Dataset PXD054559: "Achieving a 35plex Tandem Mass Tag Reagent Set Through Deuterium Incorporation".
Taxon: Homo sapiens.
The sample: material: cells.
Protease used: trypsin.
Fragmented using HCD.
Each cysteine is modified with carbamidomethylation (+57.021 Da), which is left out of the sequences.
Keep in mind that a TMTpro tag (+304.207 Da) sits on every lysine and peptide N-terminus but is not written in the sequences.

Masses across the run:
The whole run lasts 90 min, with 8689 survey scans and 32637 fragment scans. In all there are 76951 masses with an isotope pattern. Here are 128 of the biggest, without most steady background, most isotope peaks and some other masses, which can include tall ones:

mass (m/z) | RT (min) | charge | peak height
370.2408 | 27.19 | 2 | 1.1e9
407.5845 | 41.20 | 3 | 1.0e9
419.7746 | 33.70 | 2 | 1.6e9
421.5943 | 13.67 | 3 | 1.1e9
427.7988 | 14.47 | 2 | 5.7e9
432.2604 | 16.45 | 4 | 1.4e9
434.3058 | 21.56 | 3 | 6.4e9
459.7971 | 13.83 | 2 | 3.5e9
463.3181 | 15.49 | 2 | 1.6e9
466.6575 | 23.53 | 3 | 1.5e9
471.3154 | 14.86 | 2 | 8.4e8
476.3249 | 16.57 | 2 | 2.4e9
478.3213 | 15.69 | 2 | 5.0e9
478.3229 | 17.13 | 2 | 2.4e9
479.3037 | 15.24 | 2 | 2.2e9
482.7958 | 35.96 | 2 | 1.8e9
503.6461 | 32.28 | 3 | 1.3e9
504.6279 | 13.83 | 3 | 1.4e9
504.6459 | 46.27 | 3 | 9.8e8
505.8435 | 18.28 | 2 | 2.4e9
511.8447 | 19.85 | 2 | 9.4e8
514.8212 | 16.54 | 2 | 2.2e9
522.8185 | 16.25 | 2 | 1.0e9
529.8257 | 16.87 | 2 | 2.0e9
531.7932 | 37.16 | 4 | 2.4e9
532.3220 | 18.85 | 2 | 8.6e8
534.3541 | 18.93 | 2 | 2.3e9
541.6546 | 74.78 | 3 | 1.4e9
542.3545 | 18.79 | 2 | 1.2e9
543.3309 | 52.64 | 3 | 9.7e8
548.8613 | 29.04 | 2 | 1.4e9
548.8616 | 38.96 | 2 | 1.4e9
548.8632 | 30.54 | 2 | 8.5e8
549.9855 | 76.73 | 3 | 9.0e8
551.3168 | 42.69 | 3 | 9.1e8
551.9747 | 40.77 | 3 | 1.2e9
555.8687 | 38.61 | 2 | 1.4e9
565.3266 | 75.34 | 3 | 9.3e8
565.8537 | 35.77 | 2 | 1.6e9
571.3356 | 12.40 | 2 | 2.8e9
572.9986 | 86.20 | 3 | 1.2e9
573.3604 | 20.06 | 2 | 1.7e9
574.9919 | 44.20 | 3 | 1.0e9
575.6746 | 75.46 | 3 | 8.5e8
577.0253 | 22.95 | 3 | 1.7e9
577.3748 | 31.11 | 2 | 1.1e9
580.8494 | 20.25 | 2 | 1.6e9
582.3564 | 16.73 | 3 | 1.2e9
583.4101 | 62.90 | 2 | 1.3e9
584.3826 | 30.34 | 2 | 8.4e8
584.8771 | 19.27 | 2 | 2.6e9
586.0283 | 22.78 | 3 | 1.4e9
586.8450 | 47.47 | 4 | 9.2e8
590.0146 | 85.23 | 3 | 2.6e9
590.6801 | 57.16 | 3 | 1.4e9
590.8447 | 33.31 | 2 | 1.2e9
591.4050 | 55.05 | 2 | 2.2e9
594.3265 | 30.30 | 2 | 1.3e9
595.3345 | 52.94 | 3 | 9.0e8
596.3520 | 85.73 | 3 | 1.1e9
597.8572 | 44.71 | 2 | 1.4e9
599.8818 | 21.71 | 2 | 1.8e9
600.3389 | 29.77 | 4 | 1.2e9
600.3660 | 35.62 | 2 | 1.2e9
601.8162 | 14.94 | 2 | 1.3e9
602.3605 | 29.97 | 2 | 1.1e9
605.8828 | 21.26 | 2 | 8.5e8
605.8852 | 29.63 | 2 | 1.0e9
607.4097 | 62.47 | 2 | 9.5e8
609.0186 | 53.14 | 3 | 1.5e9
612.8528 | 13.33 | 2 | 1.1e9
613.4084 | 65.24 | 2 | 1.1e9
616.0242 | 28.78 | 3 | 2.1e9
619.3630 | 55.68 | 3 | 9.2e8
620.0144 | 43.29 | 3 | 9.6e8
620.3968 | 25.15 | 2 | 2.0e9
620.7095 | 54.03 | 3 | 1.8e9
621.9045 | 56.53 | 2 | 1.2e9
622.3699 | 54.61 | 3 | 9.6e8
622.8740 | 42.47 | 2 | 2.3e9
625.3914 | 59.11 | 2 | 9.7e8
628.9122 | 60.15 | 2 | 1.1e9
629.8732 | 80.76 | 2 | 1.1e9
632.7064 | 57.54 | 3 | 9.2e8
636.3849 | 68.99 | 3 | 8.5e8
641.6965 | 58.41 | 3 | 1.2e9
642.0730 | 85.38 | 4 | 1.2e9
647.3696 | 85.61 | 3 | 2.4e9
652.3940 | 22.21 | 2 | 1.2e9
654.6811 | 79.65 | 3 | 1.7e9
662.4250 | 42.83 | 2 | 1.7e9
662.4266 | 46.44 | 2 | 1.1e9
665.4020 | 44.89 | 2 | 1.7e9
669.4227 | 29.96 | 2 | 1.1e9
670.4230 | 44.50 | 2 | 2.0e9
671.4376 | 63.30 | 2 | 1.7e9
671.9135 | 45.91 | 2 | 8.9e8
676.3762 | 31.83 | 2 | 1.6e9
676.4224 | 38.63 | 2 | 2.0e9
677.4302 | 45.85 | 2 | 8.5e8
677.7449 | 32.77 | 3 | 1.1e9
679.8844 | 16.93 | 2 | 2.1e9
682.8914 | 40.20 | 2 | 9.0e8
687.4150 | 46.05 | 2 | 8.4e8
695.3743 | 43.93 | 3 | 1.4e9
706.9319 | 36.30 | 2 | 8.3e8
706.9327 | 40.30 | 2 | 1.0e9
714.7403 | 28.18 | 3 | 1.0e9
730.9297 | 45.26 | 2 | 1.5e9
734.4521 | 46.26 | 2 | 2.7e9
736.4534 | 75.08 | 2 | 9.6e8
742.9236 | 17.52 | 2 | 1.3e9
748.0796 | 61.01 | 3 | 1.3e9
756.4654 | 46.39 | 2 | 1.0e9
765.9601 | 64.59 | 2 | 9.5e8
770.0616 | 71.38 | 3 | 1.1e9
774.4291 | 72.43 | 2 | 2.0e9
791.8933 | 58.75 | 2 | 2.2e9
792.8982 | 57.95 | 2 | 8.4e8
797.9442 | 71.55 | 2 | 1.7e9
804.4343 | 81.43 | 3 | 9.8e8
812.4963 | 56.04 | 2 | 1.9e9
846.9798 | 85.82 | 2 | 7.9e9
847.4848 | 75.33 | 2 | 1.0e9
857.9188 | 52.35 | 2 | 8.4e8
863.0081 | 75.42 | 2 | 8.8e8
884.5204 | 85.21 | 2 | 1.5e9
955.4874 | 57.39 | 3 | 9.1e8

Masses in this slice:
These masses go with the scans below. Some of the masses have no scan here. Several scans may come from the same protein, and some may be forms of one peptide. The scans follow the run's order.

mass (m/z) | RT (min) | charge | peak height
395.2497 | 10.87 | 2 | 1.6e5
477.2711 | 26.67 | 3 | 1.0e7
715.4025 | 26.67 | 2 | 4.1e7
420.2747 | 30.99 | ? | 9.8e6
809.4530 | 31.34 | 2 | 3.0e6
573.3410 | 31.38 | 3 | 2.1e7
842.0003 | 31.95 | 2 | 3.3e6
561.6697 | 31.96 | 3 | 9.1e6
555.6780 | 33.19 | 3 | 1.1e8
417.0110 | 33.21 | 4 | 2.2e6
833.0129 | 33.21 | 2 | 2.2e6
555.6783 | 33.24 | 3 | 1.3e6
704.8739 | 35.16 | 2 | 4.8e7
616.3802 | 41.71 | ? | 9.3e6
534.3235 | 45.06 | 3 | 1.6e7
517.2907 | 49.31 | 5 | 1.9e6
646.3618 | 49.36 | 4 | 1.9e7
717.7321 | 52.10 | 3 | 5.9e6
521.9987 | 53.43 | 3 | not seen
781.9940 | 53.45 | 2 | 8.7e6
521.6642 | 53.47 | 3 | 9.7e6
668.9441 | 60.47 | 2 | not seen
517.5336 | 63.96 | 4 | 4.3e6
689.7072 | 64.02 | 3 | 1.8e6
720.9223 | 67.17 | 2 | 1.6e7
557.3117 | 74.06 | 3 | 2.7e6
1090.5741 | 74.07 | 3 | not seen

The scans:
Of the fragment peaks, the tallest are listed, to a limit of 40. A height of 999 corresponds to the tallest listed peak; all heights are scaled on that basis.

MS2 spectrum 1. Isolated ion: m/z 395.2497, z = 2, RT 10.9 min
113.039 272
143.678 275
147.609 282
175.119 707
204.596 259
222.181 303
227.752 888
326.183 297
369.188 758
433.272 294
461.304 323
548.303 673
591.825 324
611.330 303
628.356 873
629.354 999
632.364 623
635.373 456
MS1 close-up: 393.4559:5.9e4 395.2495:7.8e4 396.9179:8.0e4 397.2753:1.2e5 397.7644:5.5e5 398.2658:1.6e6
Candidate: no peptide assigned

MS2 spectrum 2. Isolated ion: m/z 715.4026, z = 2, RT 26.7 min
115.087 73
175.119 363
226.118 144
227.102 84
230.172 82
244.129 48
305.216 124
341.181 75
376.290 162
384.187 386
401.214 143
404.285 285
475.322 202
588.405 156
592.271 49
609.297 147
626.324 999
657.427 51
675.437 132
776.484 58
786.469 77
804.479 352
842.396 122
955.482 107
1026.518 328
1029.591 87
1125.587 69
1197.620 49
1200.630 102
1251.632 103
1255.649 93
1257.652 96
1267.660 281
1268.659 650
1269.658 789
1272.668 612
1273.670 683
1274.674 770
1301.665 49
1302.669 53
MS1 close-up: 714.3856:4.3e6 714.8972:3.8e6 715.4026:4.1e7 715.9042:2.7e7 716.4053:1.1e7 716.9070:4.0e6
Candidate: VALSEPQPER
Est. probability: 99%
From: Serrate RNA effector molecule homolog (SRRT, Q9BXP5)
Interpreted peaks:
- y1, 175.12
- int PQ, 226.12
- int EP, 227.10
- tag ion, 305.22
- a1, 376.29
- y3-NH3, 384.19
- y3, 401.21
- b1, 404.29
- b2, 475.32
- b3, 588.41
- y5-NH3, 609.30
- y5, 626.32
- b4-H2O, 657.43
- b4, 675.44
- a5, 776.48
- b5-H2O, 786.47
- b5, 804.48
- y7, 842.40
- y8, 955.48
- y9, 1026.52
- b7, 1029.59

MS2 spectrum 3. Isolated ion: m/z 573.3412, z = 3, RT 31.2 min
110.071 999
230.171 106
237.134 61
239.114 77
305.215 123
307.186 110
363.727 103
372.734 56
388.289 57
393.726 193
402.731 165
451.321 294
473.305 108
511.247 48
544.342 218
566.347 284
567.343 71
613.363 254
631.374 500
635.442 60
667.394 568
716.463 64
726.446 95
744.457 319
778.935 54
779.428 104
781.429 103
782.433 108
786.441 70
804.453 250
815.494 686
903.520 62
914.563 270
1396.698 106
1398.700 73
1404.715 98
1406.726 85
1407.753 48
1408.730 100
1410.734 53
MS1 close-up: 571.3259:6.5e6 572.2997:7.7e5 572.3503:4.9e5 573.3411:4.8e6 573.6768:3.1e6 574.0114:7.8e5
Candidate: PAASLAVHTDK
Est. probability: 99%
From: Periodic tryptophan protein 1 homolog (PWP1, Q13610)
Interpreted peaks:
- immonium H, 110.07
- int VH, 237.13
- int HT, 239.11
- tag ion, 305.22
- y4-H2O 2+, 393.73
- y4 2+, 402.73
- y1, 451.32
- b2, 473.31
- b3, 544.34
- y2, 566.35
- parent-H2O 3+, 567.34
- b4-H2O, 613.36
- b4, 631.37
- y3, 667.39
- a5, 716.46
- b5-H2O, 726.45
- b5, 744.46
- y4-H2O, 786.44
- y4, 804.45
- b6, 815.49
- y5, 903.52
- b7, 914.56

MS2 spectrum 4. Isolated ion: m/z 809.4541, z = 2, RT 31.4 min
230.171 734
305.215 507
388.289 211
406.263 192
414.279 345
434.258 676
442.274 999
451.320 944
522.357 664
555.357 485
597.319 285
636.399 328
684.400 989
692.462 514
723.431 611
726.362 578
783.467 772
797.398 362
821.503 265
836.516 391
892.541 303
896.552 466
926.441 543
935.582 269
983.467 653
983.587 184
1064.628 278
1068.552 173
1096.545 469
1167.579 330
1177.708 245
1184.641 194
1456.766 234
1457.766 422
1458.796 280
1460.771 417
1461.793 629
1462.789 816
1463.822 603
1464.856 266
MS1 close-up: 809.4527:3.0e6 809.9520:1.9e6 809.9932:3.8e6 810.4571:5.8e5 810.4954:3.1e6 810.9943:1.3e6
Candidate: EYEAEGIAK
Est. probability: 99%
From: Methylcrotonoyl-CoA carboxylase beta chain, mitochondrial (MCCC2, Q9HCC0)
Interpreted peaks:
- tag ion, 305.22
- a1, 406.26
- b1, 434.26
- y1, 451.32
- y2, 522.36
- b2, 597.32
- y4, 692.46
- b3, 726.36
- b4, 797.40
- y5, 821.50
- y6, 892.54
- b5, 926.44
- b6, 983.47
- a7, 1068.55
- b7, 1096.55
- b8, 1167.58
- y8, 1184.64

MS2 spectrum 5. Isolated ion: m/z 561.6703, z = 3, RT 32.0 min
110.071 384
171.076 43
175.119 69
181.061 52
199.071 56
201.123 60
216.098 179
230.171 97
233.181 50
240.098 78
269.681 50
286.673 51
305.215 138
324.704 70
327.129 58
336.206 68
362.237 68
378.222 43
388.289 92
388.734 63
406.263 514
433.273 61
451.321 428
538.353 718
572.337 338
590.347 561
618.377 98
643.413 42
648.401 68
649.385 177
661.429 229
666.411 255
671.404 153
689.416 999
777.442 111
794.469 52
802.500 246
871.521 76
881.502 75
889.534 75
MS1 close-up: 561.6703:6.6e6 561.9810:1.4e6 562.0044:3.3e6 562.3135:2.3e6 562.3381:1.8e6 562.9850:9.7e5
Candidate: TPSVLSQQSK
Est. probability: 99%
From: Bridge-like lipid transfer protein family member 3B (BLTP3B, A0JNW5)
Interpreted peaks:
- int LS, 201.12
- int SQ, 216.10
- y2 2+, 269.68
- tag ion, 305.22
- y3-H2O 2+, 324.70
- y4-H2O 2+, 388.73
- b1, 406.26
- y1, 451.32
- y2, 538.35
- b3-H2O, 572.34
- b3, 590.35
- y3-H2O, 648.40
- y3-NH3, 649.39
- y3, 666.41
- b4-H2O, 671.40
- b4, 689.42
- y4-NH3, 777.44
- y4, 794.47
- b5, 802.50
- b6-H2O, 871.52
- y5, 881.50
- b6, 889.53

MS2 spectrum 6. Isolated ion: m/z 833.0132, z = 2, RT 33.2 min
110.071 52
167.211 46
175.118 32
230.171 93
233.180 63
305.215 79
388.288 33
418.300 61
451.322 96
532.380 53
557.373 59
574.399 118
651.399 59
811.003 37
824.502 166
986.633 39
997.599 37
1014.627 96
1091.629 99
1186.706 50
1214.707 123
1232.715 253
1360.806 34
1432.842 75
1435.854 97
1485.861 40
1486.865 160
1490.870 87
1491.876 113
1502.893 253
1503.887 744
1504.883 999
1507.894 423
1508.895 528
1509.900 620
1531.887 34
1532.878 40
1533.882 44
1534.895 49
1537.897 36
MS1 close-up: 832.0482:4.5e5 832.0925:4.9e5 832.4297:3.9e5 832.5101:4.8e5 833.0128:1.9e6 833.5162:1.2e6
Candidate: IRPLTEAEK
Est. probability: 90%
From: Nucleolar complex protein 3 homolog (NOC3L, Q8WTT2)
Interpreted peaks:
- tag ion, 305.22
- b1, 418.30
- y1, 451.32
- b2-NH3, 557.37
- b2, 574.40
- y3, 651.40
- parent-NH3 2+, 824.50
- a6, 986.63
- b6-NH3, 997.60
- b6, 1014.63
- y7, 1091.63
- a8, 1186.71
- b8, 1214.71

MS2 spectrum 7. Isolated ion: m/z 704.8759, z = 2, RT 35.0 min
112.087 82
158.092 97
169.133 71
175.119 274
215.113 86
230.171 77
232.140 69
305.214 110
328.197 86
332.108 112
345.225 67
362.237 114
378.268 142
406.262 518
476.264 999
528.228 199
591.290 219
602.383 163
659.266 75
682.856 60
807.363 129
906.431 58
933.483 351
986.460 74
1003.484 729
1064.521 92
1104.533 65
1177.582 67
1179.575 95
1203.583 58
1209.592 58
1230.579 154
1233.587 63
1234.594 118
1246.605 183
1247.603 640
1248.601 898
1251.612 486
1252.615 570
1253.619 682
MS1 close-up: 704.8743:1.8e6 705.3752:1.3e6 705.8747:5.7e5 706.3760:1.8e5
Candidate: TPVSEDMLGR
Est. probability: 99%
From: V-type proton ATPase subunit B, brain isoform (ATP6V1B2, P21281) (or a close relative)
Interpreted peaks:
- immonium R-NH3, 112.09
- y1-NH3, 158.09
- y1, 175.12
- y2-NH3, 215.11
- y2, 232.14
- tag ion, 305.21
- y3-NH3, 328.20
- int SED, 332.11
- y3, 345.23
- a1, 378.27
- b1, 406.26
- y4, 476.26
- int PVSED, 528.23
- y5, 591.29
- b3, 602.38
- int PVSEDM, 659.27
- y7, 807.36
- y8, 906.43
- b6, 933.48
- y9-NH3, 986.46
- y9, 1003.48
- b7, 1064.52

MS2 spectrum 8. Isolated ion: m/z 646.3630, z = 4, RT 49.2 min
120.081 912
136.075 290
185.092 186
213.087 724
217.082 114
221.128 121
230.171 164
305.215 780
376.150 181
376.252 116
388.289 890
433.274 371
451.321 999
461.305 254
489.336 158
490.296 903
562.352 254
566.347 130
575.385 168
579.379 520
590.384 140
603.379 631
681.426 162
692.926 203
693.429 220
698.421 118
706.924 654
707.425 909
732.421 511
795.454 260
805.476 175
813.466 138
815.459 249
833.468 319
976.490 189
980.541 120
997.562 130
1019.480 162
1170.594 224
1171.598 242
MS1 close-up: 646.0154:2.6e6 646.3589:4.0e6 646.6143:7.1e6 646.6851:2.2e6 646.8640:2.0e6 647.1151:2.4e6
Candidate: QGLETFKPDYSEQK
Est. probability: 99%
From: FMR1-interacting protein NUFIP2 (NUFIP2, Q7Z417)
Interpreted peaks:
- immonium F, 120.08
- immonium Y, 136.08
- int PD-CO, 185.09
- int PD, 213.09
- int SE, 217.08
- tag ion, 305.22
- int PDY, 376.15
- b1, 433.27
- y1, 451.32
- b2, 490.30
- y2-NH3, 562.35
- a3, 575.39
- y2, 579.38
- b3, 603.38
- int TFK, 681.43
- b7 2+, 706.92
- b7 2+ 13C, 707.43
- b4, 732.42
- y4, 795.45
- a5, 805.48
- b5-H2O, 815.46
- b5, 833.47
- b6, 980.54
- y7, 1170.59
- y7 13C, 1171.60

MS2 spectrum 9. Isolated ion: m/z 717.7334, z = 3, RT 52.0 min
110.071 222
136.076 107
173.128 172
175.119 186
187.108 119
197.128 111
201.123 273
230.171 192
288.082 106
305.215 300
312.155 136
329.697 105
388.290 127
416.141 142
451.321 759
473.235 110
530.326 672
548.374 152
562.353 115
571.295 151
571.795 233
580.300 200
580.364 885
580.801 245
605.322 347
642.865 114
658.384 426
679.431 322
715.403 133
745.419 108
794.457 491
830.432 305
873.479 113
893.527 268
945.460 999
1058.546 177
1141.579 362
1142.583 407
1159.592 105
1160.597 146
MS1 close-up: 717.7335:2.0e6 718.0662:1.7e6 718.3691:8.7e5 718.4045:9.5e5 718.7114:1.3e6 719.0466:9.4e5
Candidate: PQQGDDITVVDVEK
Est. probability: 99%
From: SUMO-interacting motif-containing protein 1 (SIMC1, Q8NDZ2)
Interpreted peaks:
- int TV-CO, 173.13
- int TV, 201.12
- int GDD, 288.08
- tag ion, 305.22
- int QGDD, 416.14
- y1, 451.32
- b2, 530.33
- y2-H2O, 562.35
- y2, 580.36
- b3, 658.38
- y3, 679.43
- b4, 715.40
- y4, 794.46
- b5, 830.43
- y5, 893.53
- b6, 945.46
- b7, 1058.55
- b8-H2O, 1141.58
- b8-H2O 13C, 1142.58
- b8, 1159.59
- b8 13C, 1160.60

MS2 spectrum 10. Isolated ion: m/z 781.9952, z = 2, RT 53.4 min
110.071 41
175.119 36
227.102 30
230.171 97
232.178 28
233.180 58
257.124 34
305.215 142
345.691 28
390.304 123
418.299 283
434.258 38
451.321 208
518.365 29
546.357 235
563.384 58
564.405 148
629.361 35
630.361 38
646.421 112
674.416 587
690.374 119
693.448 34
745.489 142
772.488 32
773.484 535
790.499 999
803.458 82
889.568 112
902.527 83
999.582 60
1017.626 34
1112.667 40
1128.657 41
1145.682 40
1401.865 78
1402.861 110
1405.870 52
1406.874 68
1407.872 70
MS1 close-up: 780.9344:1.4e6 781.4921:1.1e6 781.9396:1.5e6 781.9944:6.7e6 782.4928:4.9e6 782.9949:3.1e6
Candidate: LQQVPELK
Est. probability: 99%
From: TBC1 domain family member 17 (TBC1D17, Q9HA65)
Interpreted peaks:
- int PE, 227.10
- int QQ, 257.12
- tag ion, 305.22
- a1, 390.30
- b1, 418.30
- y1, 451.32
- a2, 518.37
- b2, 546.36
- y2, 564.41
- a3, 646.42
- b3, 674.42
- y3, 693.45
- a4, 745.49
- y4-H2O, 772.49
- b4, 773.48
- y4, 790.50
- y5, 889.57
- b6, 999.58
- y6, 1017.63
- b7, 1112.67
- y7-NH3, 1128.66
- y7, 1145.68

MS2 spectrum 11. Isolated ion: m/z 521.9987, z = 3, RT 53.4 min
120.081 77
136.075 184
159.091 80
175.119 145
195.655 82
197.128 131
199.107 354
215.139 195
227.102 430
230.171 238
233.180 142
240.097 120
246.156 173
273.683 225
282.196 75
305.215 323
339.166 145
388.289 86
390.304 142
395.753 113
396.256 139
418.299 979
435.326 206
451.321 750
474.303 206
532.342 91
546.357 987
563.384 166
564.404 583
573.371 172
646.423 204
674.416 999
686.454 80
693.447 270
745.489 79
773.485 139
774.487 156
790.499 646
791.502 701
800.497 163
Candidate: LQQVPELK picked at isotope +1
Est. probability: 99%
From: TBC1 domain family member 17 (TBC1D17, Q9HA65)
Interpreted peaks:
- int VP, 197.13
- int PE-CO, 199.11
- int PE, 227.10
- tag ion, 305.22
- a1, 390.30
- y4 2+, 395.75
- y4 2+ 13C, 396.26
- b1, 418.30
- y1, 451.32
- b2, 546.36
- y2, 564.40
- a3, 646.42
- b3, 674.42
- y3, 693.45
- a4, 745.49
- b4, 773.49
- b4 13C, 774.49
- y4, 790.50
- y4 13C, 791.50

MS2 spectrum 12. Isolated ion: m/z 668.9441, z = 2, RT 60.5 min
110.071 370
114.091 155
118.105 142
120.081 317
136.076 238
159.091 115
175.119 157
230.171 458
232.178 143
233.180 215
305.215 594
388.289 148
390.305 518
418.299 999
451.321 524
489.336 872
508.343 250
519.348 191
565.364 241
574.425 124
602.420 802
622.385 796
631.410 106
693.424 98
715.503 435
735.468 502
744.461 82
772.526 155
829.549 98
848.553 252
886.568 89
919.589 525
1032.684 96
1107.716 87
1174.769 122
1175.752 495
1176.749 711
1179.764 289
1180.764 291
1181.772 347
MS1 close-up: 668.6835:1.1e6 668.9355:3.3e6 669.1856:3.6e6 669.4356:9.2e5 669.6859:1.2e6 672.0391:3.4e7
Candidate: IALLGGGK
Est. probability: 99%
From: General transcription factor IIH subunit 4 (GTF2H4, Q92759)
Interpreted peaks:
- tag ion, 305.22
- a1, 390.31
- b1, 418.30
- y1, 451.32
- b2, 489.34
- y2, 508.34
- y3, 565.36
- a3, 574.43
- b3, 602.42
- y4, 622.39
- b4, 715.50
- y5, 735.47
- b5, 772.53
- b6, 829.55
- y6, 848.55
- b7, 886.57
- y7, 919.59

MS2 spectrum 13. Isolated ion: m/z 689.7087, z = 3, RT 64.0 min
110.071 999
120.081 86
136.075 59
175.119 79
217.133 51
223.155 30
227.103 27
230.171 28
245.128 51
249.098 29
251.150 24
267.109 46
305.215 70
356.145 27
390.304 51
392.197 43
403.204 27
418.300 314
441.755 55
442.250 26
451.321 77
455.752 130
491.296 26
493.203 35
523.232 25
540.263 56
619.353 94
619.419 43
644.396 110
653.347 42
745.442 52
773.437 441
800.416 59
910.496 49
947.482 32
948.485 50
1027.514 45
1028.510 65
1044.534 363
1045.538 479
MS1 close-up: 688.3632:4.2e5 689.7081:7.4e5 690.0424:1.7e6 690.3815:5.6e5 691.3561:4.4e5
Candidate: LPEEHIPFFLHNNR
Est. probability: 99%
From: EGF domain-specific O-linked N-acetylglucosamine transferase (EOGT, Q5NDL2)
Interpreted peaks:
- immonium H, 110.07
- immonium F, 120.08
- y1, 175.12
- int PF-CO, 217.13
- int HI-CO, 223.16
- int PE, 227.10
- int PF, 245.13
- int EH-H2O, 249.10
- int HI, 251.15
- int EH, 267.11
- tag ion, 305.22
- int PEE, 356.15
- a1, 390.30
- y6-NH3 2+, 392.20
- y3, 403.20
- b1, 418.30
- b5 2+, 455.75
- int PEEH, 493.20
- y4-NH3, 523.23
- y4, 540.26
- b3, 644.40
- y5, 653.35
- a4, 745.44
- b4, 773.44
- y6, 800.42
- b5, 910.50
- y7, 947.48
- y8-NH3, 1027.51
- y8, 1044.53

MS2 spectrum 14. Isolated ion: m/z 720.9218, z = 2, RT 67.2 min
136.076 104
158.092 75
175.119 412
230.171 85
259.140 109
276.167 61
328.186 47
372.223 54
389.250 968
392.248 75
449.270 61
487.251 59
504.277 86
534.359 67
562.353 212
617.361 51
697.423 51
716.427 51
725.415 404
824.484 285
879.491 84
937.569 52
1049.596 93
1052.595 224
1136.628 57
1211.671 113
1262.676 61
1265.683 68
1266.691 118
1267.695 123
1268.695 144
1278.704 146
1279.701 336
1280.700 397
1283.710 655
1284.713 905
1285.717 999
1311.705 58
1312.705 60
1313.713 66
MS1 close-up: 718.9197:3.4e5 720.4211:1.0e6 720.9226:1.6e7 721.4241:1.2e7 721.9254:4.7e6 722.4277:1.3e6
Candidate: SGLYVIDLTR
Est. probability: 99%
From: SUMO-interacting motif-containing protein 1 (SIMC1, Q8NDZ2)
Interpreted peaks:
- immonium Y, 136.08
- y1-NH3, 158.09
- y1, 175.12
- y2-NH3, 259.14
- y2, 276.17
- int VID, 328.19
- y3-NH3, 372.22
- y3, 389.25
- b1, 392.25
- b2, 449.27
- y4-NH3, 487.25
- y4, 504.28
- a3, 534.36
- b3, 562.35
- y5, 617.36
- a4, 697.42
- y6, 716.43
- b4, 725.42
- b5, 824.48
- y7, 879.49
- b6, 937.57
- y9, 1049.60
- b7, 1052.60

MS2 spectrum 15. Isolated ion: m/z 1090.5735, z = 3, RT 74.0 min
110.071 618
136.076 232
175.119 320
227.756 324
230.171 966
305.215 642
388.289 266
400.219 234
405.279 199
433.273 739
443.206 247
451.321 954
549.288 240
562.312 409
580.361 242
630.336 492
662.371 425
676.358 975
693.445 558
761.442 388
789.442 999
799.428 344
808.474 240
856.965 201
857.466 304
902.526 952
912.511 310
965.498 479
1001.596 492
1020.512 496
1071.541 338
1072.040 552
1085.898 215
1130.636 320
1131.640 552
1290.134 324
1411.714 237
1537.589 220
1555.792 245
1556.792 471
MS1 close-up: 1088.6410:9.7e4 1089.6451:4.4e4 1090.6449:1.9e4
Candidate: QENILVEPDTDEQRDYVIDLEK
Est. probability: 99%
From: DNA replication complex GINS protein SLD5 (GINS4, Q9BRT9)
Interpreted peaks:
- immonium Y, 136.08
- tag ion, 305.22
- a1, 405.28
- b1, 433.27
- y1, 451.32
- b2, 562.31
- y2, 580.36
- b3, 676.36
- y3, 693.45
- a4, 761.44
- b4, 789.44
- y4, 808.47
- b5, 902.53
- b6, 1001.60
- b7, 1130.64

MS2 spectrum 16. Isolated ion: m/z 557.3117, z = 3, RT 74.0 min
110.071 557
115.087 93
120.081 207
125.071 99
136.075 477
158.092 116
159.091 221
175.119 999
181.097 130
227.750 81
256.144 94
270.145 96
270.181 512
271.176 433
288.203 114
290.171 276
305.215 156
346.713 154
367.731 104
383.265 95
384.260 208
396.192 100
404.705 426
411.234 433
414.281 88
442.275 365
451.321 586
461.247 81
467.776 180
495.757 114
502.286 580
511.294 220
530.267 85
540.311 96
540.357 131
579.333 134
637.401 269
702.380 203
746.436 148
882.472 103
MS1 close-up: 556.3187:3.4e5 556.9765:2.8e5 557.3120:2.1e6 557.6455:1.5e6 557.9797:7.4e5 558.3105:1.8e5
Candidate: no peptide assigned

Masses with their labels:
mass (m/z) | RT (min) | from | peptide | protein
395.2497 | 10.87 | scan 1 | unknown | -
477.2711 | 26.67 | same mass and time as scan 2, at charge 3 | VALSEPQPER | SRRT
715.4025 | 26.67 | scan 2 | VALSEPQPER | SRRT
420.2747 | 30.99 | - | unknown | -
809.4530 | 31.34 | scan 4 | EYEAEGIAK | MCCC2
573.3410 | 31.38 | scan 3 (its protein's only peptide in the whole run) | PAASLAVHTDK | PWP1 (rests on one peptide)
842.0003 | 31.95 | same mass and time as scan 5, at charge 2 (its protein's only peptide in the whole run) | TPSVLSQQSK | BLTP3B (rests on one peptide)
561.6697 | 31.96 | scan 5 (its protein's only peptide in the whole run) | TPSVLSQQSK | BLTP3B (rests on one peptide)
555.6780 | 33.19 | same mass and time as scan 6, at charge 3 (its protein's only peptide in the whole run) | IRPLTEAEK | NOC3L (rests on one peptide)
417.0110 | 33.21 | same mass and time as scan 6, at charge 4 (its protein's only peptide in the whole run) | IRPLTEAEK | NOC3L (rests on one peptide)
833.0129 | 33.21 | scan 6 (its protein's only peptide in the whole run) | IRPLTEAEK | NOC3L (rests on one peptide)
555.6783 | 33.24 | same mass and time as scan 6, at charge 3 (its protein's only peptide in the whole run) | IRPLTEAEK | NOC3L (rests on one peptide)
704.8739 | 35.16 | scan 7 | TPVSEDMLGR | ATP6V1B2 (or a close relative)
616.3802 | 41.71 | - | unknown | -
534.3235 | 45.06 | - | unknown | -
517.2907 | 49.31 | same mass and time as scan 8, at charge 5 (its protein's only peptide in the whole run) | QGLETFKPDYSEQK | NUFIP2 (rests on one peptide)
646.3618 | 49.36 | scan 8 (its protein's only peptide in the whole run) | QGLETFKPDYSEQK | NUFIP2 (rests on one peptide)
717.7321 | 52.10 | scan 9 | PQQGDDITVVDVEK | SIMC1
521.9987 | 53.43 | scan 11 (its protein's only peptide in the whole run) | LQQVPELK picked at isotope +1 | TBC1D17 (rests on one peptide)
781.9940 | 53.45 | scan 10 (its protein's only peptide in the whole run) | LQQVPELK | TBC1D17 (rests on one peptide)
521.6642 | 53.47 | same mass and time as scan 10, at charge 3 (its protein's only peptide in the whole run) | LQQVPELK | TBC1D17 (rests on one peptide)
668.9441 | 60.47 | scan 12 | IALLGGGK | GTF2H4
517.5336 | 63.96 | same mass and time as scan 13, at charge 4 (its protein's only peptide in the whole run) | LPEEHIPFFLHNNR | EOGT (rests on one peptide)
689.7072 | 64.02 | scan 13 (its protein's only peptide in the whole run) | LPEEHIPFFLHNNR | EOGT (rests on one peptide)
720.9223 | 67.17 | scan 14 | SGLYVIDLTR | SIMC1
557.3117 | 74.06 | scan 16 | unknown | -
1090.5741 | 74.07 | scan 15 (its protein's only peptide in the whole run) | QENILVEPDTDEQRDYVIDLEK | GINS4 (rests on one peptide)

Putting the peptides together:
- Scans 9 and 14: 2 peptides of SUMO-interacting motif-containing protein 1 (SIMC1, Q8NDZ2). These scans cover residues 41-50 and 807-820 of its 872 residues.